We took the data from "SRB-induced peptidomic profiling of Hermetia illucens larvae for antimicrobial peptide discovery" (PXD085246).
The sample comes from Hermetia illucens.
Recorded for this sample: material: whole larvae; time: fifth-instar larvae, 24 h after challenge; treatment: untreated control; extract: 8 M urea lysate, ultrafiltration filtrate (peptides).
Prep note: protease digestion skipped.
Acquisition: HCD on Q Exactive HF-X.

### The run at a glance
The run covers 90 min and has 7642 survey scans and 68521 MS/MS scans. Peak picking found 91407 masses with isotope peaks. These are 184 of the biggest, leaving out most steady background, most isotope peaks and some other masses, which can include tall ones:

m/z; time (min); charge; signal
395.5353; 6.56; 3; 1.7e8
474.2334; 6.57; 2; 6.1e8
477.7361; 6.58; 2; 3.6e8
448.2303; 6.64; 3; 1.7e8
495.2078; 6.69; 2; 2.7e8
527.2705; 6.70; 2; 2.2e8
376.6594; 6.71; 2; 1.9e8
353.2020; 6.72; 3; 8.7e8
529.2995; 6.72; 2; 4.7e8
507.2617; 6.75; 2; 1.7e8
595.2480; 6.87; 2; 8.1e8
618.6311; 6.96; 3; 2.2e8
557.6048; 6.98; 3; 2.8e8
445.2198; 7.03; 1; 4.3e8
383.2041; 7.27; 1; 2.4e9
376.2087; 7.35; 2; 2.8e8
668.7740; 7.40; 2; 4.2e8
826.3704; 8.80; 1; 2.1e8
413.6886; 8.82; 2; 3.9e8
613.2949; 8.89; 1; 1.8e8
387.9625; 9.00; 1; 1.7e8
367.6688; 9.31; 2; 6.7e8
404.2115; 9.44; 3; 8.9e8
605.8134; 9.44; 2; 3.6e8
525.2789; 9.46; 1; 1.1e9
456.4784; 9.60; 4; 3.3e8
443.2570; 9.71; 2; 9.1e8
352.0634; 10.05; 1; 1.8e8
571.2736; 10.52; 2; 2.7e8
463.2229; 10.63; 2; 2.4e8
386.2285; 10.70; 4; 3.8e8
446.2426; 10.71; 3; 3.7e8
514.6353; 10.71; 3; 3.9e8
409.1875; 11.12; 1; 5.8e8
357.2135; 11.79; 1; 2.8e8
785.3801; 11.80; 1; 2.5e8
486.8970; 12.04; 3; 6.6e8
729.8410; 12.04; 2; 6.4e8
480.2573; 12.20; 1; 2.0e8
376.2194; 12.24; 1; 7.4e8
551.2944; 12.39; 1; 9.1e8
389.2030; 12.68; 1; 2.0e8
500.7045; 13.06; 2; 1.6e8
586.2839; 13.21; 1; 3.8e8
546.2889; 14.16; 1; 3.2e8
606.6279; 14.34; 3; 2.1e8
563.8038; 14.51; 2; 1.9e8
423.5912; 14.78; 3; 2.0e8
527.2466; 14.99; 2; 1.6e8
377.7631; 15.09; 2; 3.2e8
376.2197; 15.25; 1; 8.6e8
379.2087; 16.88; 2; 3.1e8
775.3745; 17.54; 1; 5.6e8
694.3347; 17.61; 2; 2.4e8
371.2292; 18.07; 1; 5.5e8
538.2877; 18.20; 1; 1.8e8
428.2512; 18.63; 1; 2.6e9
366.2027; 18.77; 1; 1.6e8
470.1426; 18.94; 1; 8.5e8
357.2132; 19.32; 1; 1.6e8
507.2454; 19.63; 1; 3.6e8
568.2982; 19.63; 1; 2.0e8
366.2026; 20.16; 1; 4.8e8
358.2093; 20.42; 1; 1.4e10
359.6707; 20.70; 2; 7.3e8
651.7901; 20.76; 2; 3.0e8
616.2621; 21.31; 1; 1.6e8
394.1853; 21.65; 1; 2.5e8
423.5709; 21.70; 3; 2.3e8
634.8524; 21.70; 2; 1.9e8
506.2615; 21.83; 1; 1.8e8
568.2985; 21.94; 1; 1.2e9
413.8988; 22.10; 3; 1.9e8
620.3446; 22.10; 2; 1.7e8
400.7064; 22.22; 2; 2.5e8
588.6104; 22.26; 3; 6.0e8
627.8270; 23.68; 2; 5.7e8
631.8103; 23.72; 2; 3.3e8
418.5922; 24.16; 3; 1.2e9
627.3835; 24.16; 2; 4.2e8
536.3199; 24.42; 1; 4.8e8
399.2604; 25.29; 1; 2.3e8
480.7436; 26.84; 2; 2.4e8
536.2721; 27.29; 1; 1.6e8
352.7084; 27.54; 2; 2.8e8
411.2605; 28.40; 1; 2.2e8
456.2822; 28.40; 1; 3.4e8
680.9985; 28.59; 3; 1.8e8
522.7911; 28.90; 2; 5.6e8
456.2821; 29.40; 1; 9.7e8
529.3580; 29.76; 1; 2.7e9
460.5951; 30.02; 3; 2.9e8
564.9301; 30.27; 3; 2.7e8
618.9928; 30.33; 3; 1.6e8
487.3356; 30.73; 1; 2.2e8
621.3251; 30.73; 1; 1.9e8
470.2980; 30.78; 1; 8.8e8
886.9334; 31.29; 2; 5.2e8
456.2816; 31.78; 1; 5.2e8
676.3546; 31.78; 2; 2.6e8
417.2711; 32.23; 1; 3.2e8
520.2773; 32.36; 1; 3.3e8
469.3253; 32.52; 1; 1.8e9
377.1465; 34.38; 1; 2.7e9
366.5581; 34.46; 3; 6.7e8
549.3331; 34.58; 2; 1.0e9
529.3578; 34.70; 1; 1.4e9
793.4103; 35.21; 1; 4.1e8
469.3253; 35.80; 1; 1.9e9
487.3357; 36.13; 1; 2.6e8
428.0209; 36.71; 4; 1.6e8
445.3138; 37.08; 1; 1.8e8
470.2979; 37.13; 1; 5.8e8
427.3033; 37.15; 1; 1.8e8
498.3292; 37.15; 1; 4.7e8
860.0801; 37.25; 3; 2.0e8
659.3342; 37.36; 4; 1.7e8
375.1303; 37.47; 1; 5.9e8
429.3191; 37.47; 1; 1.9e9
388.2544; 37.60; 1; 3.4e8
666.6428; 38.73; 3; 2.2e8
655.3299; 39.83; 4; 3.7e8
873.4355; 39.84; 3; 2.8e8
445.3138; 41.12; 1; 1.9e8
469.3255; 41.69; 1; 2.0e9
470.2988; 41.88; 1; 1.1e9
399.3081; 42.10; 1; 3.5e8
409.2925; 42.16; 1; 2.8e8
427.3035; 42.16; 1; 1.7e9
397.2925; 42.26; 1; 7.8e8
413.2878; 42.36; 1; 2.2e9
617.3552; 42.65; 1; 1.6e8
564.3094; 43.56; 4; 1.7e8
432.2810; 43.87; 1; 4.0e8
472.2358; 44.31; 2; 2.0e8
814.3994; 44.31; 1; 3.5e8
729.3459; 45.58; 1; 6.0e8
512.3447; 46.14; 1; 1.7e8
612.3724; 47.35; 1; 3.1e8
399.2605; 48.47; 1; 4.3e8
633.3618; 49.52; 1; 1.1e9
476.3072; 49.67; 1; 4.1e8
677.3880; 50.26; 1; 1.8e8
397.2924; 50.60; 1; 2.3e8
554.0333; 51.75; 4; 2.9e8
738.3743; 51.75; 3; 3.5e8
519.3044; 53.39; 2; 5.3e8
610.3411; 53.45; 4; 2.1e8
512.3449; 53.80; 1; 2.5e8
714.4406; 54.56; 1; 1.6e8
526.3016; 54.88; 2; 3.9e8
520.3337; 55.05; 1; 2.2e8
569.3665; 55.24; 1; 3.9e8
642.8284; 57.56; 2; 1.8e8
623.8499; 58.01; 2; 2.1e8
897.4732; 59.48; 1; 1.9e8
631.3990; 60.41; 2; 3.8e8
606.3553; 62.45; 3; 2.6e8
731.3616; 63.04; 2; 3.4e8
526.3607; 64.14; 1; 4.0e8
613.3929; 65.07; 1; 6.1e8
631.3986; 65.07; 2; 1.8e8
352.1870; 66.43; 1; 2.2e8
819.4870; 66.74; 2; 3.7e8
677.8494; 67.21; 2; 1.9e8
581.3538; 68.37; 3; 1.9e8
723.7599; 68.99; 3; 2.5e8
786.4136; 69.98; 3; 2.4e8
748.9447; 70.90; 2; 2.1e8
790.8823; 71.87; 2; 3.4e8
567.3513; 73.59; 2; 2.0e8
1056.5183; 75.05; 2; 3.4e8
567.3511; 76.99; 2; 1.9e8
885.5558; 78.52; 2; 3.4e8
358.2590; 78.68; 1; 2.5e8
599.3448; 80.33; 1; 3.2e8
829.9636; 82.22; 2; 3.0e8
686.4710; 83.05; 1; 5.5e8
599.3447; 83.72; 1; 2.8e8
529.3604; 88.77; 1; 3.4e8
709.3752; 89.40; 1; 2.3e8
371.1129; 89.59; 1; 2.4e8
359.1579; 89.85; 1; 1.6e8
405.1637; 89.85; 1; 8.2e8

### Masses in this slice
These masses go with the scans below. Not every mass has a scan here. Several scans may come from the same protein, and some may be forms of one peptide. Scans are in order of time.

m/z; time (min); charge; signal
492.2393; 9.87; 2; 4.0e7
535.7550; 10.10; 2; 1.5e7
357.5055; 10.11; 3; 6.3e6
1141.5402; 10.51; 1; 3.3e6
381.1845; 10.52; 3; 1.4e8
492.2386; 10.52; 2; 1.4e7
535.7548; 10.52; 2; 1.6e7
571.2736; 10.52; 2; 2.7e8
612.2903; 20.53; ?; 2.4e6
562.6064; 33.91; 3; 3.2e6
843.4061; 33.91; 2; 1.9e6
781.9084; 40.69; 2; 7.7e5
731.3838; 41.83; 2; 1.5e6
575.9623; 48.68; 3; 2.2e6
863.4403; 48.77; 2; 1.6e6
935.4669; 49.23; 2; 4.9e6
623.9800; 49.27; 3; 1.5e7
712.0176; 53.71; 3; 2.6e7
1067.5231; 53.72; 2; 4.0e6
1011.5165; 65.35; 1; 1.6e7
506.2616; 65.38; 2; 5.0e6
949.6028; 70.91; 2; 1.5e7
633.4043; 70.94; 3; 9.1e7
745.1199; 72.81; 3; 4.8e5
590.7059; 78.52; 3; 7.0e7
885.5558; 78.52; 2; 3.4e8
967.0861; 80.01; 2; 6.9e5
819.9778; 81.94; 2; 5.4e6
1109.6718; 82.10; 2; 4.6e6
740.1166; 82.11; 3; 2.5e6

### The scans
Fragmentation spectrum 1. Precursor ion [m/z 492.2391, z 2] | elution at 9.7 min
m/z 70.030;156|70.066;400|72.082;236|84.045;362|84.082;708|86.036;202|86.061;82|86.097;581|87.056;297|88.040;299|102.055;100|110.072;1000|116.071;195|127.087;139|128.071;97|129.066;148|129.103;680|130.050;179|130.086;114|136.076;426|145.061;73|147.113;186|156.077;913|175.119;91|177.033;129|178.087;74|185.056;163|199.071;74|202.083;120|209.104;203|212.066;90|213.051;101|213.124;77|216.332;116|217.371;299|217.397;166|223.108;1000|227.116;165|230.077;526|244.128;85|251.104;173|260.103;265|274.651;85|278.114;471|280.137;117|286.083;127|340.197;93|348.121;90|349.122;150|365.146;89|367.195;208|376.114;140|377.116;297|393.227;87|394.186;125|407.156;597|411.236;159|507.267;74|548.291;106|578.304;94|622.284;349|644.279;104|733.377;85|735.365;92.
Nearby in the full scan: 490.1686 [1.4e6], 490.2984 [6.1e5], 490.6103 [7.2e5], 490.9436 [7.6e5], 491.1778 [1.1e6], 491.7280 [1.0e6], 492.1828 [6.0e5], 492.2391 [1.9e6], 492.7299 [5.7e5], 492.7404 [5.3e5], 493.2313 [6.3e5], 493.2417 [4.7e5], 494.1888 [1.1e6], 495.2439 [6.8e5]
Proposed sequence: SYNAHAIAH
Estimated probability: 0.99
From: Uncharacterized protein (HERILL_LOCUS5691, A0A7R8ULH2)
Labelled peaks: imm L/I (86.097) | imm N (87.056) | imm H (110.072) | imm Y (136.076) | y1 (156.077) | y2-H2O (209.104) | a2 (223.108) | y2 (227.116) | b2 (251.104) | y5++ (274.651) | y3 (340.197) | b3-NH3 (348.121) | b3 (365.146) | y7++ (367.195) | y4-H2O (393.227) | NAHA internal (394.186) | y4 (411.236) | y5 (548.291) | b6 (644.279) | y7 (733.377)

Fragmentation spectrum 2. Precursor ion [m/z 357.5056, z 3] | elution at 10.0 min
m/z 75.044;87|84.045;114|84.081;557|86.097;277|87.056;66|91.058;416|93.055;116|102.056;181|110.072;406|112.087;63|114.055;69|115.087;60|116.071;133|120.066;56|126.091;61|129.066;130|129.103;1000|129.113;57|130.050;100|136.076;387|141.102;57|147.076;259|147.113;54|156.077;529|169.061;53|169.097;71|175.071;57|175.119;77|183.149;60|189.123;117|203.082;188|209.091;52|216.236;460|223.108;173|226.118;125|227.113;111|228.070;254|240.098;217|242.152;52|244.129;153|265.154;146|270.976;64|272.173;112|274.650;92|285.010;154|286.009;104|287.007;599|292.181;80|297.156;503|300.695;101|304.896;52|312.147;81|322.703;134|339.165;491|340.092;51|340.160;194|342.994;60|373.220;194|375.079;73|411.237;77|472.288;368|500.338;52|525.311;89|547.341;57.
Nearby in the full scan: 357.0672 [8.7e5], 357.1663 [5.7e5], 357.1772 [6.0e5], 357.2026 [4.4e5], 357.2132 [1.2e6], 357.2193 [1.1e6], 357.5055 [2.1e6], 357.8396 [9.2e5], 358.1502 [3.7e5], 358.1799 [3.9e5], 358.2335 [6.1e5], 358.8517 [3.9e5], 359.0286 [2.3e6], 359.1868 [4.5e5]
Compared with scan 1, this peptide measures about 87.03 Da heavier. Recurring here: that scan's y1, y2, y4 and y5++.
Proposed sequence: SSYNAHAIAH
Estimated probability: 0.98
From: Uncharacterized protein (HERILL_LOCUS5691, A0A7R8ULH2)
Labelled peaks: imm L/I (86.097) | imm N (87.056) | imm H (110.072) | imm Y (136.076) | a2 (147.076) | y1 (156.077) | b2 (175.071) | y2 (227.113) | y5++ (274.650) | y4 (411.237)

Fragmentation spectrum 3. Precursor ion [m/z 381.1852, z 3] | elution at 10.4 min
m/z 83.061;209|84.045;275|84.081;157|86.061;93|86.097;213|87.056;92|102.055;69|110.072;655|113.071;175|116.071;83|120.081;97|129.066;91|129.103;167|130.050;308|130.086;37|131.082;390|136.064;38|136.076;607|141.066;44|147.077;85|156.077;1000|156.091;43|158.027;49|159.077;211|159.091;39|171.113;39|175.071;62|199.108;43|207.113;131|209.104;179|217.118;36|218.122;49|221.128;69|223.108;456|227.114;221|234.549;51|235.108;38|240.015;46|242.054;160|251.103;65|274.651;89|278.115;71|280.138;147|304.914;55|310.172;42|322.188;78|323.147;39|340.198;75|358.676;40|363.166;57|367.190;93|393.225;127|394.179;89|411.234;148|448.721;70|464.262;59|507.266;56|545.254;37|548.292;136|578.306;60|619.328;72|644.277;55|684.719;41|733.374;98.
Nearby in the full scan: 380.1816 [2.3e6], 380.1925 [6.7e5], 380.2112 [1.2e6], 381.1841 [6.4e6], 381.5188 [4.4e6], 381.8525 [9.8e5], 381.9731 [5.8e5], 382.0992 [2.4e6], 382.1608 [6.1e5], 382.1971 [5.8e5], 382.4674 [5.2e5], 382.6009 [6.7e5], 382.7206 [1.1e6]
Compared with scan 2, the neutral mass is about 71.04 Da heavier. Recurring here: that scan's y1, y2, y4 and y5++.
Proposed sequence: ASSYNAHAIAH
Estimated probability: 0.99
From: Uncharacterized protein (HERILL_LOCUS5691, A0A7R8ULH2)
Labelled peaks: imm L/I (86.097) | imm N (87.056) | imm H (110.072) | a2 (131.082) | imm Y (136.076) | b2-H2O (141.066) | SS-CO internal (147.077) | y1 (156.077) | b2 (159.077) | SS internal (175.071) | y2-H2O (209.104) | SY-CO internal (223.108) | y2 (227.114) | SY internal (251.103) | y5++ (274.651) | YN internal (278.115) | AHA internal (280.138) | y6++ (310.172) | y3-H2O (322.188) | NAH internal (323.147) | y3 (340.198) | y7-NH3++ (358.676) | y7++ (367.190) | y4-H2O (393.225) | y4 (411.234) | y8++ (448.721) | y5 (548.292) | y6 (619.328) | y7 (733.374)

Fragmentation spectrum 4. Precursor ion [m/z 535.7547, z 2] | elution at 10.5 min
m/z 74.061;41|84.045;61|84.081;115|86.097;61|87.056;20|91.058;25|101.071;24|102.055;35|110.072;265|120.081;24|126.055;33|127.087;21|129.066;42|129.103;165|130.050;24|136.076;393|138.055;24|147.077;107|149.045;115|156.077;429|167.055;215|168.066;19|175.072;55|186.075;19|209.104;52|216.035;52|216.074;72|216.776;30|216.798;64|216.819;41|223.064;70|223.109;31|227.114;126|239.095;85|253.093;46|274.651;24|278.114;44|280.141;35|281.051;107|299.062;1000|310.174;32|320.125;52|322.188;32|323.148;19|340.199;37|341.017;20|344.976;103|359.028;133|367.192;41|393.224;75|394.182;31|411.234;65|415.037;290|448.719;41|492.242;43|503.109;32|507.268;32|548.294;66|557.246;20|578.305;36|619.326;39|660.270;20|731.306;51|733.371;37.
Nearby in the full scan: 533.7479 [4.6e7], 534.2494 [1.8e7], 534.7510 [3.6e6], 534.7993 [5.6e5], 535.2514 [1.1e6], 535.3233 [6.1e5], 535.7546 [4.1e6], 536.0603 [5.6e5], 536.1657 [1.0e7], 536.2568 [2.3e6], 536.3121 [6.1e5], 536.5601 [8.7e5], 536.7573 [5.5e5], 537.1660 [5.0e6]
Same neutral mass as scan 2, in a different charge state and at about the same time. The peaks in common include scan 2's b2, y1, y2, y4 and y5++.
Proposed sequence: SSYNAHAIAH
Estimated probability: 0.99
From: Uncharacterized protein (HERILL_LOCUS5691, A0A7R8ULH2)
Labelled peaks: imm L/I (86.097) | imm N (87.056) | imm H (110.072) | imm Y (136.076) | a2 (147.077) | y1 (156.077) | b2 (175.072) | y2-H2O (209.104) | y2 (227.114) | y5++ (274.651) | AHA internal (280.141) | y6++ (310.174) | b3-H2O (320.125) | y3-H2O (322.188) | NAH internal (323.148) | y3 (340.199) | y7++ (367.192) | y4-H2O (393.224) | NAHA internal (394.182) | y4 (411.234) | y8++ (448.719) | y9++ (492.242) | y5 (548.294) | y6 (619.326) | b6 (660.270) | b7 (731.306) | y7 (733.371)

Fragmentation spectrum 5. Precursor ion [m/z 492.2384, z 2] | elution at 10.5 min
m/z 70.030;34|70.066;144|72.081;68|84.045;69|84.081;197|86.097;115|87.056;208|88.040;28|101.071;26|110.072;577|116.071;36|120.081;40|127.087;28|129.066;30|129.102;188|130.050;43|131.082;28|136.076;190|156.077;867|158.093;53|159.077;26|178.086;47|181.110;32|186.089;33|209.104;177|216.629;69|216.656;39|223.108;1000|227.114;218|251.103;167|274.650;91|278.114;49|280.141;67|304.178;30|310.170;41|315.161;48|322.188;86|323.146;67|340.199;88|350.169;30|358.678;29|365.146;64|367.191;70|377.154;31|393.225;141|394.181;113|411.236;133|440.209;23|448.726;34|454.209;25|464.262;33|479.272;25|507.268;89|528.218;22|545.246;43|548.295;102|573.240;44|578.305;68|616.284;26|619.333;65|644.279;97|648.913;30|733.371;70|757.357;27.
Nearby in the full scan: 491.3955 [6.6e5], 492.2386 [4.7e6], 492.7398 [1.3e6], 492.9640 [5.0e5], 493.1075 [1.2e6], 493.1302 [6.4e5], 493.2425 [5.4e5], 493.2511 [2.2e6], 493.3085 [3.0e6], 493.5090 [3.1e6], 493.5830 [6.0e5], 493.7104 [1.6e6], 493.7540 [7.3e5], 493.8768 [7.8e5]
The same precursor as scan 1. The peaks in common include that scan's y1, y2, y3, y4, y5, y5++, y7 and y7++.
Proposed sequence: SYNAHAIAH
Estimated probability: 0.99
From: Uncharacterized protein (HERILL_LOCUS5691, A0A7R8ULH2)
Labelled peaks: imm L/I (86.097) | imm N (87.056) | imm H (110.072) | imm Y (136.076) | y1 (156.077) | NA-CO internal (158.093) | NA internal (186.089) | y2-H2O (209.104) | a2 (223.108) | y2 (227.114) | b2 (251.103) | y5++ (274.650) | YN internal (278.114) | AHA internal (280.141) | y6++ (310.170) | y3-H2O (322.188) | NAH internal (323.146) | y3 (340.199) | y7-NH3++ (358.678) | b3 (365.146) | y7++ (367.191) | y4-H2O (393.225) | NAHA internal (394.181) | y4 (411.236) | y8-NH3++ (440.209) | y8++ (448.726) | a5 (545.246) | y5 (548.295) | b5 (573.240) | a6 (616.284) | y6 (619.333) | b6 (644.279) | y7 (733.371) | b7 (757.357)

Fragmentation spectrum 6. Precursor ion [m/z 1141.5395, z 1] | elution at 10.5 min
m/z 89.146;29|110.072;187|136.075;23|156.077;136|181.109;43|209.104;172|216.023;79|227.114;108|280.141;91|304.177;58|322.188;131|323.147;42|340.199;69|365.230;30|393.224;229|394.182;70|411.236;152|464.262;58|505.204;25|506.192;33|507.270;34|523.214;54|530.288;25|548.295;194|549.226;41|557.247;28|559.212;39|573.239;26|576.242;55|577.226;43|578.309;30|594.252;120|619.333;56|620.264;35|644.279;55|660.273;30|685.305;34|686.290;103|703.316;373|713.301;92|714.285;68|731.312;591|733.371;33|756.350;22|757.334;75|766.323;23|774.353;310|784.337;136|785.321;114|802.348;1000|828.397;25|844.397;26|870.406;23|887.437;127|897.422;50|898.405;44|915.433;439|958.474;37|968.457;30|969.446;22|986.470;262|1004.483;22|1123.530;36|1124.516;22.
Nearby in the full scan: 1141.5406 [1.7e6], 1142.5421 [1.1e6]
The same neutral mass as scan 3, at another charge and at about the same time. Shared peaks include scan 3's y1, y2, y3, y4, y5, y6 and y7.
Proposed sequence: ASSYNAHAIAH
Estimated probability: 0.99
From: Uncharacterized protein (HERILL_LOCUS5691, A0A7R8ULH2)
Labelled peaks: imm H (110.072) | imm Y (136.075) | y1 (156.077) | y2-H2O (209.104) | y2 (227.114) | AHA internal (280.141) | y3-H2O (322.188) | NAH internal (323.147) | y3 (340.199) | y4-H2O (393.224) | NAHA internal (394.182) | y4 (411.236) | b5-H2O (505.204) | b5-NH3 (506.192) | b5 (523.214) | y5 (548.295) | b6-H2O (576.242) | b6-NH3 (577.226) | b6 (594.252) | y6 (619.333) | a7 (703.316) | b7-H2O (713.301) | b7-NH3 (714.285) | b7 (731.312) | y7 (733.371) | a8 (774.353) | b8-H2O (784.337) | b8-NH3 (785.321) | b8 (802.348) | a9 (887.437) | b9-H2O (897.422) | b9-NH3 (898.405) | b9 (915.433) | a10 (958.474) | b10-H2O (968.457) | b10-NH3 (969.446) | b10 (986.470) | precursor-H2O (1123.530) | precursor-NH3 (1124.516)

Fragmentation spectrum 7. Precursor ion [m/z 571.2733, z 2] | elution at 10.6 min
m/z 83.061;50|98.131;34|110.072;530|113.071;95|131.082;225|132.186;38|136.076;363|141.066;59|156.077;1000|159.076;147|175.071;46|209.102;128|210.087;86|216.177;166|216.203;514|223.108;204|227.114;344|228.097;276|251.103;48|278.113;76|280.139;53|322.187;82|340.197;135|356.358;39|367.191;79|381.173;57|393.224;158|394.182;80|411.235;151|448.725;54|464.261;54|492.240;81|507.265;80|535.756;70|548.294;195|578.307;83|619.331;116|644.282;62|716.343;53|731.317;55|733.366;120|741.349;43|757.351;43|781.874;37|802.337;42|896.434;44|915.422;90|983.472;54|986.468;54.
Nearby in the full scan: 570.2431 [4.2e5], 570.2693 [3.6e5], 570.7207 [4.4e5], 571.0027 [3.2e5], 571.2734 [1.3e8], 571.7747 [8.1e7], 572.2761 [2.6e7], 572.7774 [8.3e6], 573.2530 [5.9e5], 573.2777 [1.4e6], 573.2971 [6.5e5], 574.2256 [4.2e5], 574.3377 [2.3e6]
The same neutral mass as scan 6, at another charge and at about the same time. Recurring here: scan 6's b10, y1, y2, y3, y4, y5, y6 and y7.
Proposed sequence: ASSYNAHAIAH
Estimated probability: 0.99
From: Uncharacterized protein (HERILL_LOCUS5691, A0A7R8ULH2)
Labelled peaks: imm H (110.072) | a2 (131.082) | imm Y (136.076) | b2-H2O (141.066) | y1 (156.077) | b2 (159.076) | SS internal (175.071) | y2-H2O (209.102) | SY-CO internal (223.108) | y2 (227.114) | b3-H2O (228.097) | SY internal (251.103) | YN internal (278.113) | AHA internal (280.139) | y3-H2O (322.187) | y3 (340.197) | y7++ (367.191) | y4-H2O (393.224) | NAHA internal (394.182) | y4 (411.235) | y8++ (448.725) | y9++ (492.240) | y10++ (535.756) | y5 (548.294) | y6 (619.331) | y7-NH3 (716.343) | b7 (731.317) | y7 (733.366) | b8 (802.337) | y8 (896.434) | b9 (915.422) | y9 (983.472) | b10 (986.468)

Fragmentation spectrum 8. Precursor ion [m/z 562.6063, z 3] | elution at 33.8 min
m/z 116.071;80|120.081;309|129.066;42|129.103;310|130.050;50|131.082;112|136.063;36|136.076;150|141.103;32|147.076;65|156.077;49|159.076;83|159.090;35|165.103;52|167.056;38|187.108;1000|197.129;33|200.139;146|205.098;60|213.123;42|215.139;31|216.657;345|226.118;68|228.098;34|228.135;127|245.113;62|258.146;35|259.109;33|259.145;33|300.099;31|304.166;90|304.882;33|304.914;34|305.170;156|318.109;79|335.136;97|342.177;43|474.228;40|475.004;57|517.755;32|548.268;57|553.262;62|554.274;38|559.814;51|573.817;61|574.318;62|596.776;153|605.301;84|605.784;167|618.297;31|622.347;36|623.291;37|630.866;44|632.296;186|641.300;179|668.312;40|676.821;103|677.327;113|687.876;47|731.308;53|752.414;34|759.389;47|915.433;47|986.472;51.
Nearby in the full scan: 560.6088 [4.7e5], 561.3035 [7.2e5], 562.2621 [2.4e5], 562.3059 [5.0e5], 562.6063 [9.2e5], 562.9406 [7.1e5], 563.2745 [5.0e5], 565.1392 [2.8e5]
Compared with scan 6, this peptide measures about 544.26 Da heavier. The peaks in common include scan 6's b7, b9 and b10.
Proposed sequence: ASSYNAHAIAHSAAFPA
Estimated probability: 0.99
From: Uncharacterized protein (HERILL_LOCUS5691, A0A7R8ULH2)
Labelled peaks: imm F (120.081) | a2 (131.082) | imm Y (136.076) | b2 (159.076) | y2 (187.108) | b3-H2O (228.098) | b11-H2O++ (553.262) | b12-H2O++ (596.776) | b12++ (605.784) | b13-H2O++ (632.296) | b13++ (641.300) | b14-NH3++ (668.312) | b14++ (676.821) | b14++ iso1 (677.327) | b7 (731.308) | b9 (915.433) | b10 (986.472)

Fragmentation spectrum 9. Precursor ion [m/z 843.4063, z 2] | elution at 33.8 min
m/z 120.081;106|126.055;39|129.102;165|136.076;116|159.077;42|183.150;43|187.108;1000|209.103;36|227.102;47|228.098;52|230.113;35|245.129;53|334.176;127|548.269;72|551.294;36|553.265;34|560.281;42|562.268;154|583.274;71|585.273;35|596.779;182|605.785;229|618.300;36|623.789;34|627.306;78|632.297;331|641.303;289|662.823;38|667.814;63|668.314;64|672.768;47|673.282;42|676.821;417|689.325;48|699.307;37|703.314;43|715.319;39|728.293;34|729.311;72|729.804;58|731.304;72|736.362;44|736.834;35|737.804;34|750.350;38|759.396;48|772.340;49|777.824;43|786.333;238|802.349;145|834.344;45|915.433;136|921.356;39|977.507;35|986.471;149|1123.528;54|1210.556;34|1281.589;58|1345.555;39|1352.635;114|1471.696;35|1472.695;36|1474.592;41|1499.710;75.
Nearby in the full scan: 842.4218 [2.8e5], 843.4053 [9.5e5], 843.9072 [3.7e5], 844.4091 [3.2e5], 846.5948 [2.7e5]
Same neutral mass as scan 8, at another charge and at about the same time. Shared peaks include scan 8's b2, b9, b10, b12++, b13++, b14++ and y2.
Proposed sequence: ASSYNAHAIAHSAAFPA
Estimated probability: 0.99
From: Uncharacterized protein (HERILL_LOCUS5691, A0A7R8ULH2)
Labelled peaks: imm F (120.081) | imm Y (136.076) | b2 (159.077) | y2 (187.108) | AH internal (209.103) | b3-H2O (228.098) | SAA internal (230.113) | FP internal (245.129) | y3 (334.176) | b11-H2O++ (553.265) | b11++ (562.268) | b12-H2O++ (596.779) | b12++ (605.785) | b13-H2O++ (632.297) | b13++ (641.303) | b14-H2O++ (667.814) | b14-NH3++ (668.314) | b14++ (676.821) | b15++ (750.350) | b8 (802.349) | b9 (915.433) | b10 (986.471) | b11 (1123.528) | b12 (1210.556) | b13 (1281.589) | b14 (1352.635) | b15 (1499.710)

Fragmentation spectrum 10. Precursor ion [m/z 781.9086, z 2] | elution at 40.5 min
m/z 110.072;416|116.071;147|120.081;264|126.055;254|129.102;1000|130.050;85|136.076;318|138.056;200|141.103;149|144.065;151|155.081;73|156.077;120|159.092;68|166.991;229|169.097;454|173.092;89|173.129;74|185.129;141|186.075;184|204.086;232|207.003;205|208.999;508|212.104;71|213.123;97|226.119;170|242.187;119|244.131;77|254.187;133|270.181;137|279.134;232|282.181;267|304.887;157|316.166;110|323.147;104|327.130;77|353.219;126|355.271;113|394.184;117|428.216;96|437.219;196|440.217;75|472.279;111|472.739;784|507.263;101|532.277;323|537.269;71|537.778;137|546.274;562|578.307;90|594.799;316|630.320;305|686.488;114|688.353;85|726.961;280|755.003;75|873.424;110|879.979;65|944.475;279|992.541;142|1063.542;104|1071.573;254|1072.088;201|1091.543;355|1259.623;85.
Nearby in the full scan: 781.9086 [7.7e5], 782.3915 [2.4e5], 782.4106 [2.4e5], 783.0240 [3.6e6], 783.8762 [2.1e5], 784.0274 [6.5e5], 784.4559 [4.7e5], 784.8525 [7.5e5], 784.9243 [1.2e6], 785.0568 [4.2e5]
Proposed sequence: NAHAIAHSAAFPAIAT
Estimated probability: 0.99
From: Uncharacterized protein (HERILL_LOCUS5691, A0A7R8ULH2)
Labelled peaks: imm H (110.072) | imm F (120.081) | y2-H2O (173.092) | PAI internal (282.181) | AFP internal (316.166) | b3 (323.147) | PAIA internal (353.219) | b4 (394.184) | b9-H2O++ (428.216) | b9++ (437.219) | y5 (472.279) | b10++ (472.739) | b5 (507.263) | b11-H2O++ (537.269) | b11++ (546.274) | b6 (578.307) | b12++ (594.799) | b13++ (630.320) | b9 (873.424) | b10 (944.475) | a11 (1063.542) | b11 (1091.543) | b13 (1259.623)

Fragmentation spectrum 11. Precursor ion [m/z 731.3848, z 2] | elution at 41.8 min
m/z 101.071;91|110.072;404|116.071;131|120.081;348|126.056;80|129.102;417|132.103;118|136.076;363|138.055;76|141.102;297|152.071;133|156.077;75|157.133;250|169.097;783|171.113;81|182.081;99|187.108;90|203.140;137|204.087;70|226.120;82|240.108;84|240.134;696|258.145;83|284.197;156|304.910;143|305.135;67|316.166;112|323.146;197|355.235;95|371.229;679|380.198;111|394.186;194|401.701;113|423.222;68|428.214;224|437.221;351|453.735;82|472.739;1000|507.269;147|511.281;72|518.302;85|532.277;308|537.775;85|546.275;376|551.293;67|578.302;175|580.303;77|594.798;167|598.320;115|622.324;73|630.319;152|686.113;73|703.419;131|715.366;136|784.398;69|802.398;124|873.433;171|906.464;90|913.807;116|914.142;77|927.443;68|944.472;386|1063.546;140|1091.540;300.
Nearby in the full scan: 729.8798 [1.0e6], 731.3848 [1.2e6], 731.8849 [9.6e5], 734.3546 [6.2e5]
Compared with scan 10, this peptide measures about 101.05 Da lighter. Recurring here: scan 10's b9, b9++, b10, b10++, b11, b11++, b12++ and b13++. Shifted by that mass: that scan's y5 to 371.229 (y4 here).
Proposed sequence: NAHAIAHSAAFPAIA
Estimated probability: 0.99
From: Uncharacterized protein (HERILL_LOCUS5691, A0A7R8ULH2)
Labelled peaks: imm H (110.072) | imm F (120.081) | PA-CO internal (141.102) | PA internal (169.097) | y2 (203.140) | b3-H2O (305.135) | AFP internal (316.166) | b3 (323.146) | y4 (371.229) | b4 (394.186) | b8++ (401.701) | b9-H2O++ (428.214) | b9++ (437.221) | b10++ (472.739) | b5 (507.269) | y5 (518.302) | b11++ (546.275) | b6 (578.302) | b12++ (594.798) | b13++ (630.319) | b7 (715.366) | b8 (802.398) | b9 (873.433) | b10-NH3 (927.443) | b10 (944.472) | a11 (1063.546) | b11 (1091.540)

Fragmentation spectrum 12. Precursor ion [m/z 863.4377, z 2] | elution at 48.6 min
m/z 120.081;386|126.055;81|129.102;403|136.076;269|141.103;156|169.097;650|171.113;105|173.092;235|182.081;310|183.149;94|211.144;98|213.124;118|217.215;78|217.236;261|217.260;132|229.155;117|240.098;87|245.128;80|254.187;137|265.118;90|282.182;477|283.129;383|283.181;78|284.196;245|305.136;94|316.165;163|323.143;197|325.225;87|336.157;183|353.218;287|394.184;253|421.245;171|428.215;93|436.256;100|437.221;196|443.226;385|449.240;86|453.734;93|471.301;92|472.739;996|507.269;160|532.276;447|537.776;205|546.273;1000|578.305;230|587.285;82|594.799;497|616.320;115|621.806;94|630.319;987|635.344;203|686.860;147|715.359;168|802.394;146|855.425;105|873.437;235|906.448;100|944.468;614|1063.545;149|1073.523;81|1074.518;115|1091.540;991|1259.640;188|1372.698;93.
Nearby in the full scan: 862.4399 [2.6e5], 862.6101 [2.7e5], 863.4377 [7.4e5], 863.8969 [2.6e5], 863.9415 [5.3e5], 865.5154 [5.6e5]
Relative to scan 10, this peptide measures about 163.06 Da heavier. Recurring here: that scan's b9++, b10, b10++, b11, b11++, b12++, b13 and b13++. Shifted by that mass: scan 10's y5 to 635.344 (y6 here).
Proposed sequence: NAHAIAHSAAFPAIATY
Estimated probability: 0.99
From: Uncharacterized protein (HERILL_LOCUS5691, A0A7R8ULH2)
Labelled peaks: imm F (120.081) | imm Y (136.076) | PA-CO internal (141.103) | PA internal (169.097) | AT internal (173.092) | y1 (182.081) | FP internal (245.128) | y2-H2O (265.118) | PAI internal (282.182) | y2 (283.129) | b3-H2O (305.136) | AFP internal (316.165) | b3 (323.143) | y3-H2O (336.157) | PAIA internal (353.218) | b4 (394.184) | b9-H2O++ (428.215) | b9++ (437.221) | y4-H2O (449.240) | b10++ (472.739) | b5 (507.269) | b11++ (546.273) | b6 (578.305) | b12++ (594.799) | b13-NH3++ (621.806) | b13++ (630.319) | y6 (635.344) | b14++ (686.860) | b7 (715.359) | b8 (802.394) | b9-H2O (855.425) | b9 (873.437) | b10 (944.468) | a11 (1063.545) | b11-H2O (1073.523) | b11-NH3 (1074.518) | b11 (1091.540) | b13 (1259.640)

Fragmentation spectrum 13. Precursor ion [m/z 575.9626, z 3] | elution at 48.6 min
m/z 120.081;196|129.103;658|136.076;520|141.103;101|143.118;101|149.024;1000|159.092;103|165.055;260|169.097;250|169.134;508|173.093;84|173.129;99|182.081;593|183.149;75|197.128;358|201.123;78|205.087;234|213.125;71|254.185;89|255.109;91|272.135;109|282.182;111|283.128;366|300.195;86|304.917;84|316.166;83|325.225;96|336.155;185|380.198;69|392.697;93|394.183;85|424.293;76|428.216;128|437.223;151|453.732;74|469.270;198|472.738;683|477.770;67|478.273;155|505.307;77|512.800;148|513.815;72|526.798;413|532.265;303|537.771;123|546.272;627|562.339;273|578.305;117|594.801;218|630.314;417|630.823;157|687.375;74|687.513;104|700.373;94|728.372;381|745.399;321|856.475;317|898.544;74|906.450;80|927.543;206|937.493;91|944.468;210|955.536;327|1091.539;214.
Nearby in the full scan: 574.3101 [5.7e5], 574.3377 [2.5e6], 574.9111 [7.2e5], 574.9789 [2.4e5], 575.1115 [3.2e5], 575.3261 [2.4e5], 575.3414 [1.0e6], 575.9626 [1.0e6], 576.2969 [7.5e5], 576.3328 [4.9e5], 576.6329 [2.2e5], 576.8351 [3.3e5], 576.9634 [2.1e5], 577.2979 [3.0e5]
The same neutral mass as scan 12, in a different charge state and at about the same time. Shared peaks include scan 12's b10, b10++, b11, b11++, b12++, b13++, y1 and y2.
Proposed sequence: NAHAIAHSAAFPAIATY
Estimated probability: 0.99
From: Uncharacterized protein (HERILL_LOCUS5691, A0A7R8ULH2)
Labelled peaks: imm F (120.081) | imm Y (136.076) | y1 (182.081) | PAI internal (282.182) | y2 (283.128) | AFP internal (316.166) | y3-H2O (336.155) | b8-H2O++ (392.697) | b4 (394.183) | b9-H2O++ (428.216) | b9++ (437.223) | b10++ (472.738) | b11++ (546.272) | b6 (578.305) | b12++ (594.801) | b13++ (630.314) | b10 (944.468) | b11 (1091.539)

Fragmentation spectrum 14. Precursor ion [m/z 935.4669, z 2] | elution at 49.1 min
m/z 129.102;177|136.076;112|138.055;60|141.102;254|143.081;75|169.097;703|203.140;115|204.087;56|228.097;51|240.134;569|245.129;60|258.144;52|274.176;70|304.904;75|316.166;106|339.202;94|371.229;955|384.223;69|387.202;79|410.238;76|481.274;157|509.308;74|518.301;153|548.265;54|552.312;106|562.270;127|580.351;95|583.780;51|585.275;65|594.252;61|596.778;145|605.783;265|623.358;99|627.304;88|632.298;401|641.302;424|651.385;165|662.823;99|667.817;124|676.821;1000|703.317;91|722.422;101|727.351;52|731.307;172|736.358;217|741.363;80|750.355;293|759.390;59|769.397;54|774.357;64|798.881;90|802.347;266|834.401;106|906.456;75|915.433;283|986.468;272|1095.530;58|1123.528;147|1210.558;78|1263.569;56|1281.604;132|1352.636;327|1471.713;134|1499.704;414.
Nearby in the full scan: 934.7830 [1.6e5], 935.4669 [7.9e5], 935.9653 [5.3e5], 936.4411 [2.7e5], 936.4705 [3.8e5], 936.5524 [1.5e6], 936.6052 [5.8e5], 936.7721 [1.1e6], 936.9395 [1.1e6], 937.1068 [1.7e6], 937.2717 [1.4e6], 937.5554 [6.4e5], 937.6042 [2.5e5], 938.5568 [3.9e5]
Against scan 9, this peptide measures about 184.12 Da heavier. Shared peaks include that scan's b12, b12++, b13, b13++, b14, b14++, b15 and b15++. Shifted by that mass: that scan's y2 to 371.229 (y4 here), y3 to 518.301 (y5 here).
Proposed sequence: ASSYNAHAIAHSAAFPAIA
Estimated probability: 0.99
From: Uncharacterized protein (HERILL_LOCUS5691, A0A7R8ULH2)
Labelled peaks: imm Y (136.076) | PA-CO internal (141.102) | AA internal (143.081) | PA internal (169.097) | y2 (203.140) | b3-H2O (228.097) | FP internal (245.129) | y3 (274.176) | AFP internal (316.166) | y4 (371.229) | AAFP internal (387.202) | y5 (518.301) | b11++ (562.270) | b6 (594.252) | b12-H2O++ (596.778) | b12++ (605.783) | b13-H2O++ (632.298) | b13++ (641.302) | b14-H2O++ (667.817) | b14++ (676.821) | a7 (703.317) | b7 (731.307) | b15++ (750.355) | a8 (774.357) | b16++ (798.881) | b8 (802.347) | b17++ (834.401) | b9 (915.433) | b10 (986.468) | a11 (1095.530) | b11 (1123.528) | b12 (1210.558) | b13 (1281.604) | b14 (1352.636) | a15 (1471.713) | b15 (1499.704)

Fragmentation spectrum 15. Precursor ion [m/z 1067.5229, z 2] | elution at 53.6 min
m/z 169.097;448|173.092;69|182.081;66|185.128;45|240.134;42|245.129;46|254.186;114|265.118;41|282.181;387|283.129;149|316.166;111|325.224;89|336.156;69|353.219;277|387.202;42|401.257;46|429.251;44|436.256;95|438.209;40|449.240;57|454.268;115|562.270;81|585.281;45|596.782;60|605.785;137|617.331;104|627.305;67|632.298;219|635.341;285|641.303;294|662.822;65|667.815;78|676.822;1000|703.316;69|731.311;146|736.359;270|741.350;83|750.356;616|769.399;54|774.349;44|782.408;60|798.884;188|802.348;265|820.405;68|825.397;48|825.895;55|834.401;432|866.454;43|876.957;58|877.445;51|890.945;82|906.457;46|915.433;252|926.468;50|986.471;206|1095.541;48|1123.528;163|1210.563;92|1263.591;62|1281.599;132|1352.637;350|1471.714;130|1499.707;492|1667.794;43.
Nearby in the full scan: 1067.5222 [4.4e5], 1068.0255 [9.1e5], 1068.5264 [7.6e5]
Compared with scan 14, this peptide measures about 264.11 Da heavier. Shared peaks include scan 14's b13, b13++, b14, b14++, b15, b15++, b16++ and b17++. Moved by the same mass: scan 14's y4 to 635.341 (y6 here), y5 to 782.408 (y7 here).
Proposed sequence: ASSYNAHAIAHSAAFPAIATY
Estimated probability: 0.99
From: Uncharacterized protein (HERILL_LOCUS5691, A0A7R8ULH2)
Labelled peaks: PA internal (169.097) | AT internal (173.092) | y1 (182.081) | AI internal (185.128) | FP internal (245.129) | y2-H2O (265.118) | PAI internal (282.181) | y2 (283.129) | AFP internal (316.166) | y3-H2O (336.156) | PAIA internal (353.219) | AAFP internal (387.202) | FPAI internal (429.251) | y4-H2O (449.240) | PAIAT internal (454.268) | b11++ (562.270) | b12-H2O++ (596.782) | b12++ (605.785) | y6-H2O (617.331) | b13-H2O++ (632.298) | y6 (635.341) | b13++ (641.303) | b14-H2O++ (667.815) | b14++ (676.822) | a7 (703.316) | b7 (731.311) | b15-H2O++ (741.350) | b15++ (750.356) | a8 (774.349) | y7 (782.408) | b16++ (798.884) | b8 (802.348) | b17-H2O++ (825.397) | b17-NH3++ (825.895) | b17++ (834.401) | b18++ (890.945) | b9 (915.433) | b19++ (926.468) | b10 (986.471) | a11 (1095.541) | b11 (1123.528) | b12 (1210.563) | b13-H2O (1263.591) | b13 (1281.599) | b14 (1352.637) | a15 (1471.714) | b15 (1499.707) | b17 (1667.794)

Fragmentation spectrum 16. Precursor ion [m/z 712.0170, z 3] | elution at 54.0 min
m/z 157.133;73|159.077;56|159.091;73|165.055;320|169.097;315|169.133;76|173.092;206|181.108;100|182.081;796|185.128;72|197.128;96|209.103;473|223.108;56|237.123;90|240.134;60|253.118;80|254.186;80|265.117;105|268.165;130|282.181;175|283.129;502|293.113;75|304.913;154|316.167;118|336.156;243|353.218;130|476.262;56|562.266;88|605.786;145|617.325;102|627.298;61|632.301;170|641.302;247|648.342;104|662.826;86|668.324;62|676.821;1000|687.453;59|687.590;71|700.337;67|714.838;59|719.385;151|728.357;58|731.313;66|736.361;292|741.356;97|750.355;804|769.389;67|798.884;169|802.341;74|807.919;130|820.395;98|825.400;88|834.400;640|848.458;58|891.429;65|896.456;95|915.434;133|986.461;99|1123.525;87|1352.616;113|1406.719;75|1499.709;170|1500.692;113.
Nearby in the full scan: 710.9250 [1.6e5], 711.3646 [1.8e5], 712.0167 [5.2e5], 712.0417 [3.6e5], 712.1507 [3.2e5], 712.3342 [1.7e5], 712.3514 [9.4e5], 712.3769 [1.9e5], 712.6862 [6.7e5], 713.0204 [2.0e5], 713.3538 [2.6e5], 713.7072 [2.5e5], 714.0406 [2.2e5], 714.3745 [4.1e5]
Same neutral mass as scan 15, in a different charge state and at about the same time. The peaks in common include scan 15's b14, b14++, b15, b15++, b16++, b17++, y1 and y2.
Proposed sequence: ASSYNAHAIAHSAAFPAIATY
Estimated probability: 0.99
From: Uncharacterized protein (HERILL_LOCUS5691, A0A7R8ULH2)
Labelled peaks: AI-CO internal (157.133) | b2 (159.077) | PA internal (169.097) | AT internal (173.092) | AH-CO internal (181.108) | y1 (182.081) | AI internal (185.128) | AH internal (209.103) | y2-H2O (265.117) | PAI internal (282.181) | y2 (283.129) | AFP internal (316.167) | y3-H2O (336.156) | PAIA internal (353.218) | b11++ (562.266) | b12++ (605.786) | y6-H2O (617.325) | b13-H2O++ (632.301) | b13++ (641.302) | b14++ (676.821) | b7 (731.313) | b15-H2O++ (741.356) | b15++ (750.355) | b16++ (798.884) | b8 (802.341) | b17-H2O++ (825.400) | b17++ (834.400) | b9 (915.434) | b10 (986.461) | b11 (1123.525) | b14 (1352.616) | b15 (1499.709)

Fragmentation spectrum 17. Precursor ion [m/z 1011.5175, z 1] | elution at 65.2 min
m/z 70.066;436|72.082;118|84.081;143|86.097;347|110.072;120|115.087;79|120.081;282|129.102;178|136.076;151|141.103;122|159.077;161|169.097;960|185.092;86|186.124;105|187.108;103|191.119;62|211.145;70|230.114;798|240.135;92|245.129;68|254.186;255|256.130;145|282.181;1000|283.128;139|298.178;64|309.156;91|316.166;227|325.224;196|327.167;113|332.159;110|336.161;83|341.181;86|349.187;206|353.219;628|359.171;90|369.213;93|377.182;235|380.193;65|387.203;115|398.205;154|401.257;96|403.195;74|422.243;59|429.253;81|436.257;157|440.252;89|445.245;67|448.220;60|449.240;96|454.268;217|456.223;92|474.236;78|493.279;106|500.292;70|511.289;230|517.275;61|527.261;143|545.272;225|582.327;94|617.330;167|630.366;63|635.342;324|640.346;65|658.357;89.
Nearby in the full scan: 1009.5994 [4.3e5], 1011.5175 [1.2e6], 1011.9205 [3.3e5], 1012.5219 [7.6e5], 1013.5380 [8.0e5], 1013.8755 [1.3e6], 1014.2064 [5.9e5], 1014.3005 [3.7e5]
Relative to scan 12, the neutral mass is about 714.35 Da lighter. Recurring here: scan 12's y2 and y6. Shifted by that mass: scan 12's b10 to 230.114 (b3 here), b11 to 377.182 (b4 here).
Proposed sequence: SAAFPAIATY
Estimated probability: 0.99
From: Uncharacterized protein (HERILL_LOCUS5691, A0A7R8ULH2)
Labelled peaks: imm P (70.066) | imm L/I (86.097) | imm F (120.081) | imm Y (136.076) | b2 (159.077) | b3 (230.114) | PAI internal (282.181) | y2 (283.128) | AFP internal (316.166) | a4 (349.187) | PAIA internal (353.219) | b4 (377.182) | AAFP internal (387.203) | FPAI internal (429.253) | y4-H2O (449.240) | PAIAT internal (454.268) | b5-H2O (456.223) | b5 (474.236) | a6 (517.275) | b6-H2O (527.261) | b6 (545.272) | y6-H2O (617.330) | a7 (630.366) | y6 (635.342) | b7-H2O (640.346) | b7 (658.357)

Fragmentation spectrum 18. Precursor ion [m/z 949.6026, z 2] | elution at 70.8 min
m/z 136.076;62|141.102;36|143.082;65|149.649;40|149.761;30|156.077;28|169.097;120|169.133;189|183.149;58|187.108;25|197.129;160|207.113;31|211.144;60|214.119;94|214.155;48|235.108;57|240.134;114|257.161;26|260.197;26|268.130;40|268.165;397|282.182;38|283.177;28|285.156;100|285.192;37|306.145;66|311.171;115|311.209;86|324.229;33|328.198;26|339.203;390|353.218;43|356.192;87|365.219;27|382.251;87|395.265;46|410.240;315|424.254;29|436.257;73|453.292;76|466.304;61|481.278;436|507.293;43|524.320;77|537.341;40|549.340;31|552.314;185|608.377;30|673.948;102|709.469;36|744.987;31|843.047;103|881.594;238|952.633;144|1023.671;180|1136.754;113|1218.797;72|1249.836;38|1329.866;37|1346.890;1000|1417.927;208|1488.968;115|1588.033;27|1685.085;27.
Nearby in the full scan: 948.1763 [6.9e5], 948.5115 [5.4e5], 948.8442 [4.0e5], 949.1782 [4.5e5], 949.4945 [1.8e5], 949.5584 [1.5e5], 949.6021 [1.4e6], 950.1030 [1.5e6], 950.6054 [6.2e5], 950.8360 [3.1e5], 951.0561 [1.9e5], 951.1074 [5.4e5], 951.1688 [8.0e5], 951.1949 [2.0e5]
Proposed sequence: AAAPVAAPILAAPAARLLLK
Estimated probability: 0.99
From: Uncharacterized protein (HERILL_LOCUS5691, A0A7R8ULH2)
Labelled peaks: AP-CO internal (141.102) | b2 (143.082) | AP internal (169.097) | PV-CO internal (169.133) | PI-CO internal (183.149) | PV internal (197.129) | PI internal (211.144) | b3 (214.119) | AAP internal (240.134) | y2 (260.197) | APV internal (268.165) | API internal (282.182) | a4 (283.177) | b4 (311.171) | PIL internal (324.229) | AAPV internal (339.203) | AAPI internal (353.218) | APIL internal (395.265) | b5 (410.240) | PVAAP internal (436.257) | PILAA internal (466.304) | b6 (481.278) | a7 (524.320) | PVAAPI internal (549.340) | b7 (552.314) | y13++ (673.948) | y14++ (709.469) | y15++ (744.987) | y17++ (843.047) | y8 (881.594) | y9 (952.633) | y10 (1023.671) | y11 (1136.754) | y12 (1249.836) | y13-NH3 (1329.866) | y13 (1346.890) | y14 (1417.927) | y15 (1488.968) | y16 (1588.033) | y17 (1685.085)

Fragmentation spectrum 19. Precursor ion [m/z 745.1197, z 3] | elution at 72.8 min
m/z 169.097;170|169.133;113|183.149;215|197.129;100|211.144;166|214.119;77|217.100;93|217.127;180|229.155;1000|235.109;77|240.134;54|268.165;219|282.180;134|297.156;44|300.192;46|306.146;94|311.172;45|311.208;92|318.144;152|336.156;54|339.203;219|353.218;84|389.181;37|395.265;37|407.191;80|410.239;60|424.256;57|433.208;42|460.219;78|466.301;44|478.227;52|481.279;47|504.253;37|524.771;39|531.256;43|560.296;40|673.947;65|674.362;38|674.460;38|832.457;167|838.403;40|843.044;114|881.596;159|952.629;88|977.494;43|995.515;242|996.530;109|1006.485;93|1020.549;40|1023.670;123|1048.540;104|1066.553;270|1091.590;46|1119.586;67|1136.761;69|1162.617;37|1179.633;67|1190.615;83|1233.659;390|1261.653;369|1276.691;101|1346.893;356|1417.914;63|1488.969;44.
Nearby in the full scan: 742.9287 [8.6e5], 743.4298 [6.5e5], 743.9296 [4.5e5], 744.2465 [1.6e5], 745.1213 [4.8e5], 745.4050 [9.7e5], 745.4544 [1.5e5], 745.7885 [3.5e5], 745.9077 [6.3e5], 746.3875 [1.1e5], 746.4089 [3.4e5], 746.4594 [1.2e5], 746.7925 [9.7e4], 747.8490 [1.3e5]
Relative to scan 18, the neutral mass is about 335.15 Da heavier. Recurring here: that scan's y9, y10, y11, y13, y13++, y14, y15 and y17++. Shifted by that mass: that scan's b2 to 478.227 (b5 here).
Proposed sequence: ATYAAAPVAAPILAAPAARLLLK
Estimated probability: 0.98
From: Uncharacterized protein (HERILL_LOCUS5691, A0A7R8ULH2)
Labelled peaks: AAA internal (214.119) | AAP internal (240.134) | APV internal (268.165) | API internal (282.180) | YAA internal (306.146) | AAAP internal (311.172) | b3-H2O (318.144) | b3 (336.156) | AAPV internal (339.203) | AAPI internal (353.218) | b4-H2O (389.181) | APIL internal (395.265) | b4 (407.191) | b5-H2O (460.219) | PILAA internal (466.301) | b5 (478.227) | b6-H2O (531.256) | y13++ (673.947) | y17++ (843.044) | y8 (881.596) | y9 (952.629) | y10 (1023.670) | y11 (1136.761) | y13 (1346.893) | y14 (1417.914) | y15 (1488.969)

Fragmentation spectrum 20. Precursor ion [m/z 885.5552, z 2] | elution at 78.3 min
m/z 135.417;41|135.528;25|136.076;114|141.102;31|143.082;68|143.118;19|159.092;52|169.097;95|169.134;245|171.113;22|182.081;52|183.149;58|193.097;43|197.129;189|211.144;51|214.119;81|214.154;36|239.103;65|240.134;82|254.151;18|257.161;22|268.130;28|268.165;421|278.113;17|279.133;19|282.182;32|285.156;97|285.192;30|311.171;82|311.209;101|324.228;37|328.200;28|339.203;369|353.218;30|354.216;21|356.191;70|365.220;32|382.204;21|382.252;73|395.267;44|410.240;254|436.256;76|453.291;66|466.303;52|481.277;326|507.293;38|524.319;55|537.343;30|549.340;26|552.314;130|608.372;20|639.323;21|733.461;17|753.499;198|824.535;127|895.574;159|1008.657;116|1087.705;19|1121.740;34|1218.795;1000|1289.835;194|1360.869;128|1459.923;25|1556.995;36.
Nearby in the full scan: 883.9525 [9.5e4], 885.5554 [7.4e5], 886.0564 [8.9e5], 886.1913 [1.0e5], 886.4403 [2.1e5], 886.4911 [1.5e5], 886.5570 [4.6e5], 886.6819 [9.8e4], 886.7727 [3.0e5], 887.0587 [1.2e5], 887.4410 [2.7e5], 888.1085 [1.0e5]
Relative to scan 18, this peptide measures about 128.09 Da lighter. The peaks in common include scan 18's b2, b3, b4, b5, b6 and b7. Moved by the same mass: scan 18's y8 to 753.499 (y7 here), y9 to 824.535 (y8 here), y10 to 895.574 (y9 here), y11 to 1008.657 (y10 here), y12 to 1121.740 (y11 here).
Proposed sequence: AAAPVAAPILAAPAARLLL
Estimated probability: 0.99
From: Uncharacterized protein (HERILL_LOCUS5691, A0A7R8ULH2)
Labelled peaks: AP-CO internal (141.102) | b2 (143.082) | VA-CO internal (143.118) | AP internal (169.097) | PV-CO internal (169.134) | VA internal (171.113) | PI-CO internal (183.149) | PV internal (197.129) | PI internal (211.144) | b3 (214.119) | AAP internal (240.134) | APV internal (268.165) | API internal (282.182) | b4 (311.171) | PIL internal (324.228) | AAPV internal (339.203) | AAPI internal (353.218) | APIL internal (395.267) | b5 (410.240) | PVAAP internal (436.256) | PILAA internal (466.303) | b6 (481.277) | a7 (524.319) | PVAAPI internal (549.340) | b7 (552.314) | y7 (753.499) | y8 (824.535) | y9 (895.574) | y10 (1008.657) | y11 (1121.740) | y12 (1218.795) | y13 (1289.835) | y14 (1360.869) | y16 (1556.995)

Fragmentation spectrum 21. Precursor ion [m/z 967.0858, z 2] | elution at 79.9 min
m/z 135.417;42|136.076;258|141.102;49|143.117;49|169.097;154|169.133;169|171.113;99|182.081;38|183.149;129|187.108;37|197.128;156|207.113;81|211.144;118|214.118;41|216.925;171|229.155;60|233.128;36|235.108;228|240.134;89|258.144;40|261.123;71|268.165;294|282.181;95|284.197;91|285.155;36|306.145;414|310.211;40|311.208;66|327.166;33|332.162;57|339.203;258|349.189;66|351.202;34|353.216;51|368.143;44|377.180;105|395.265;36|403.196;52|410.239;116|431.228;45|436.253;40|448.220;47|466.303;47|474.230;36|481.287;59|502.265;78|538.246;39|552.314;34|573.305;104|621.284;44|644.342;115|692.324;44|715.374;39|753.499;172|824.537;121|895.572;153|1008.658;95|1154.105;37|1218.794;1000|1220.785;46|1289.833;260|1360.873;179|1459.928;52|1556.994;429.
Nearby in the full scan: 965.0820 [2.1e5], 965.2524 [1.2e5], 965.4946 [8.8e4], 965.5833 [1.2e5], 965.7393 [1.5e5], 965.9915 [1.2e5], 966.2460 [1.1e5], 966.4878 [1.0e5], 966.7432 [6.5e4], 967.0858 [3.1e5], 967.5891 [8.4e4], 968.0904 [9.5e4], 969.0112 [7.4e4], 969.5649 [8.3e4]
Against scan 20, the neutral mass is about 163.06 Da heavier. Shared peaks include that scan's y7, y8, y9, y10, y12, y13, y14 and y16. Moved by the same mass: that scan's b2 to 306.145 (b3 here), b3 to 377.180 (b4 here), b4 to 474.230 (b5 here), b5 to 573.305 (b6 here), b6 to 644.342 (b7 here).
Proposed sequence: YAAAPVAAPILAAPAARLLL
Estimated probability: 0.99
From: Uncharacterized protein (HERILL_LOCUS5691, A0A7R8ULH2)
Labelled peaks: imm Y (136.076) | AP-CO internal (141.102) | VA-CO internal (143.117) | AP internal (169.097) | PV-CO internal (169.133) | VA internal (171.113) | PI-CO internal (183.149) | PV internal (197.128) | a2 (207.113) | PI internal (211.144) | AAA internal (214.118) | b2 (235.108) | AAP internal (240.134) | APV internal (268.165) | API internal (282.181) | b3 (306.145) | AAPV internal (339.203) | a4 (349.189) | AAPI internal (353.216) | b4 (377.180) | APIL internal (395.265) | PVAAP internal (436.253) | PILAA internal (466.303) | b5 (474.230) | b6 (573.305) | b7 (644.342) | b8 (715.374) | y7 (753.499) | y8 (824.537) | y9 (895.572) | y10 (1008.658) | y12 (1218.794) | y13 (1289.833) | y14 (1360.873) | y15 (1459.928) | y16 (1556.994)

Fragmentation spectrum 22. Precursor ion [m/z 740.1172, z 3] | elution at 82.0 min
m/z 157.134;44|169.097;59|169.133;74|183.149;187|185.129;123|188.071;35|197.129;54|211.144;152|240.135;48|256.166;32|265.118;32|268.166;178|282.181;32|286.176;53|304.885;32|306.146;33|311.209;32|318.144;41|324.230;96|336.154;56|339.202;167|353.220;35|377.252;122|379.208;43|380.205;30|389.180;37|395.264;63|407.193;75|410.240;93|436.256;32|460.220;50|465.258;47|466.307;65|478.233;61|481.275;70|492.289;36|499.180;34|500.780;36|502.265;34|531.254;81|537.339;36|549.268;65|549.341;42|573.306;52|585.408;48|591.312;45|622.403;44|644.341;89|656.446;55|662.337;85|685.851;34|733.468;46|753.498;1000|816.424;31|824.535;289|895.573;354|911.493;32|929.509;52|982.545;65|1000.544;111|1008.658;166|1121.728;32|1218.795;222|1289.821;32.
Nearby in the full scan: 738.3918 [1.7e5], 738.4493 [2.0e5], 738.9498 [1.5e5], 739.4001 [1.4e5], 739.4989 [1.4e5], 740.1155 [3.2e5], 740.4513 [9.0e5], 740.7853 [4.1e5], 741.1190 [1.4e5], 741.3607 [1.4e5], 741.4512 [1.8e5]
Compared with scan 21, this peptide measures about 285.17 Da heavier. Shared peaks include that scan's y7, y8, y9, y10, y12 and y13. Shifted by that mass: that scan's b3 to 591.312 (b6 here), b7 to 929.509 (b10 here), b8 to 1000.544 (b11 here).
Proposed sequence: IATYAAAPVAAPILAAPAARLLL
Estimated probability: 0.99
From: Uncharacterized protein (HERILL_LOCUS5691, A0A7R8ULH2)
Labelled peaks: a2 (157.134) | AP internal (169.097) | PV-CO internal (169.133) | PI-CO internal (183.149) | b2 (185.129) | PV internal (197.129) | PI internal (211.144) | AAP internal (240.135) | LAA internal (256.166) | TY internal (265.118) | b3-H2O (268.166) | API internal (282.181) | b3 (286.176) | YAA internal (306.146) | ATY-H2O internal (318.144) | PIL internal (324.230) | ATY internal (336.154) | AAPV internal (339.202) | AAPI internal (353.220) | y7++ (377.252) | APIL internal (395.264) | ATYA internal (407.193) | PVAAP internal (436.256) | b5-H2O (502.265) | PVAAPI internal (549.341) | b6-H2O (573.306) | y5 (585.408) | b6 (591.312) | PAARLL internal (622.403) | b7-H2O (644.341) | y6 (656.446) | y7 (753.498) | y8 (824.535) | y9 (895.573) | b10-H2O (911.493) | b10 (929.509) | b11-H2O (982.545) | b11 (1000.544) | y10 (1008.658) | y12 (1218.795) | y13 (1289.821)

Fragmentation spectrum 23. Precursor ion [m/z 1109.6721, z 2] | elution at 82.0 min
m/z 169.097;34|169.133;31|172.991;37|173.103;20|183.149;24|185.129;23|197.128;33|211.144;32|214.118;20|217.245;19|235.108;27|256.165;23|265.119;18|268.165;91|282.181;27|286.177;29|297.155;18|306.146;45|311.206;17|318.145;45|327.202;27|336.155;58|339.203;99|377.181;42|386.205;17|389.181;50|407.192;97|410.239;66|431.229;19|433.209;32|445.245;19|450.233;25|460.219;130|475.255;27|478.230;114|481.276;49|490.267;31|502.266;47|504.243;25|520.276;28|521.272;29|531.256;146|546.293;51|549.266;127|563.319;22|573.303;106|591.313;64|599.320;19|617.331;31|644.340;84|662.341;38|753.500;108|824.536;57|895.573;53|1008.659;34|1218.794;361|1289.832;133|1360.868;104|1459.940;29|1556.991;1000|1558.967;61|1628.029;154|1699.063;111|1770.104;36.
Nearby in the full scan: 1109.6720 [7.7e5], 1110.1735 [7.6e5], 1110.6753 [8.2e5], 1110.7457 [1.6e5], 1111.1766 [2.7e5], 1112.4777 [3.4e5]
Same neutral mass as scan 22, at another charge and at about the same time. Shared peaks include that scan's b3, b6, y7, y8, y9, y10, y12 and y13.
Proposed sequence: IATYAAAPVAAPILAAPAARLLL
Estimated probability: 0.99
From: Uncharacterized protein (HERILL_LOCUS5691, A0A7R8ULH2)
Labelled peaks: AP internal (169.097) | PV-CO internal (169.133) | PI-CO internal (183.149) | b2 (185.129) | PV internal (197.128) | PI internal (211.144) | AAA internal (214.118) | YA internal (235.108) | LAA internal (256.165) | TY internal (265.119) | b3-H2O (268.165) | API internal (282.181) | b3 (286.177) | YAA internal (306.146) | ATY-H2O internal (318.145) | ATY internal (336.155) | AAPV internal (339.203) | YAAA internal (377.181) | ATYA internal (407.192) | b4-H2O (431.229) | b5-H2O (502.266) | b5 (520.276) | a6 (563.319) | b6-H2O (573.303) | b6 (591.313) | b7-H2O (644.340) | y7 (753.500) | y8 (824.536) | y9 (895.573) | y10 (1008.659) | y12 (1218.794) | y13 (1289.832) | y14 (1360.868) | y15 (1459.940) | y16 (1556.991) | y17 (1628.029) | y18 (1699.063) | y19 (1770.104)

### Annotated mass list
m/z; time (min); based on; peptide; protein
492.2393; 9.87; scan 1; SYNAHAIAH; Uncharacterized protein (A0A7R8ULH2)
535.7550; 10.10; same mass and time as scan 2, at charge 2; SSYNAHAIAH; Uncharacterized protein (A0A7R8ULH2)
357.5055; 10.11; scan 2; SSYNAHAIAH; Uncharacterized protein (A0A7R8ULH2)
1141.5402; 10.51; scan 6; ASSYNAHAIAH; Uncharacterized protein (A0A7R8ULH2)
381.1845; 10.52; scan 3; ASSYNAHAIAH; Uncharacterized protein (A0A7R8ULH2)
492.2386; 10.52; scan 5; SYNAHAIAH; Uncharacterized protein (A0A7R8ULH2)
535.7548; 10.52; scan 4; SSYNAHAIAH; Uncharacterized protein (A0A7R8ULH2)
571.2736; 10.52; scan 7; ASSYNAHAIAH; Uncharacterized protein (A0A7R8ULH2)
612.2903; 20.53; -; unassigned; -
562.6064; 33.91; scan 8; ASSYNAHAIAHSAAFPA; Uncharacterized protein (A0A7R8ULH2)
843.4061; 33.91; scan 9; ASSYNAHAIAHSAAFPA; Uncharacterized protein (A0A7R8ULH2)
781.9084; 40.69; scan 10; NAHAIAHSAAFPAIAT; Uncharacterized protein (A0A7R8ULH2)
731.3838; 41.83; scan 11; NAHAIAHSAAFPAIA; Uncharacterized protein (A0A7R8ULH2)
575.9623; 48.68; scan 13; NAHAIAHSAAFPAIATY; Uncharacterized protein (A0A7R8ULH2)
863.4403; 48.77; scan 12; NAHAIAHSAAFPAIATY; Uncharacterized protein (A0A7R8ULH2)
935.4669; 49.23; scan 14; ASSYNAHAIAHSAAFPAIA; Uncharacterized protein (A0A7R8ULH2)
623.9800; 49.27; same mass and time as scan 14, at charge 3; ASSYNAHAIAHSAAFPAIA; Uncharacterized protein (A0A7R8ULH2)
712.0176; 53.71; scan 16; ASSYNAHAIAHSAAFPAIATY; Uncharacterized protein (A0A7R8ULH2)
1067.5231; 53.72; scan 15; ASSYNAHAIAHSAAFPAIATY; Uncharacterized protein (A0A7R8ULH2)
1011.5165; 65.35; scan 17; SAAFPAIATY; Uncharacterized protein (A0A7R8ULH2)
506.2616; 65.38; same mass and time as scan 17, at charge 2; SAAFPAIATY; Uncharacterized protein (A0A7R8ULH2)
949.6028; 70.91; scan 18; AAAPVAAPILAAPAARLLLK; Uncharacterized protein (A0A7R8ULH2)
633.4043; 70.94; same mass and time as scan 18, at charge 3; AAAPVAAPILAAPAARLLLK; Uncharacterized protein (A0A7R8ULH2)
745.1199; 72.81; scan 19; ATYAAAPVAAPILAAPAARLLLK; Uncharacterized protein (A0A7R8ULH2)
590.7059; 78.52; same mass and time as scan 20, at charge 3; AAAPVAAPILAAPAARLLL; Uncharacterized protein (A0A7R8ULH2)
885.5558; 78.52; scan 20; AAAPVAAPILAAPAARLLL; Uncharacterized protein (A0A7R8ULH2)
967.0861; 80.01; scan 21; YAAAPVAAPILAAPAARLLL; Uncharacterized protein (A0A7R8ULH2)
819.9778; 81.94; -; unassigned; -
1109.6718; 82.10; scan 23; IATYAAAPVAAPILAAPAARLLL; Uncharacterized protein (A0A7R8ULH2)
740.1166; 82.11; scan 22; IATYAAAPVAAPILAAPAARLLL; Uncharacterized protein (A0A7R8ULH2)

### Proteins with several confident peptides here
- Scans 1, 2, 3, 4, 5, 6, 7, 8, 9, 10, 11, 12, 13, 14, 15, 16, 17, 18, 19, 20, 21, 22 and 23: 15 peptides of Uncharacterized protein (HERILL_LOCUS5691, A0A7R8ULH2). These scans cover residues 69-109 of its 109 residues.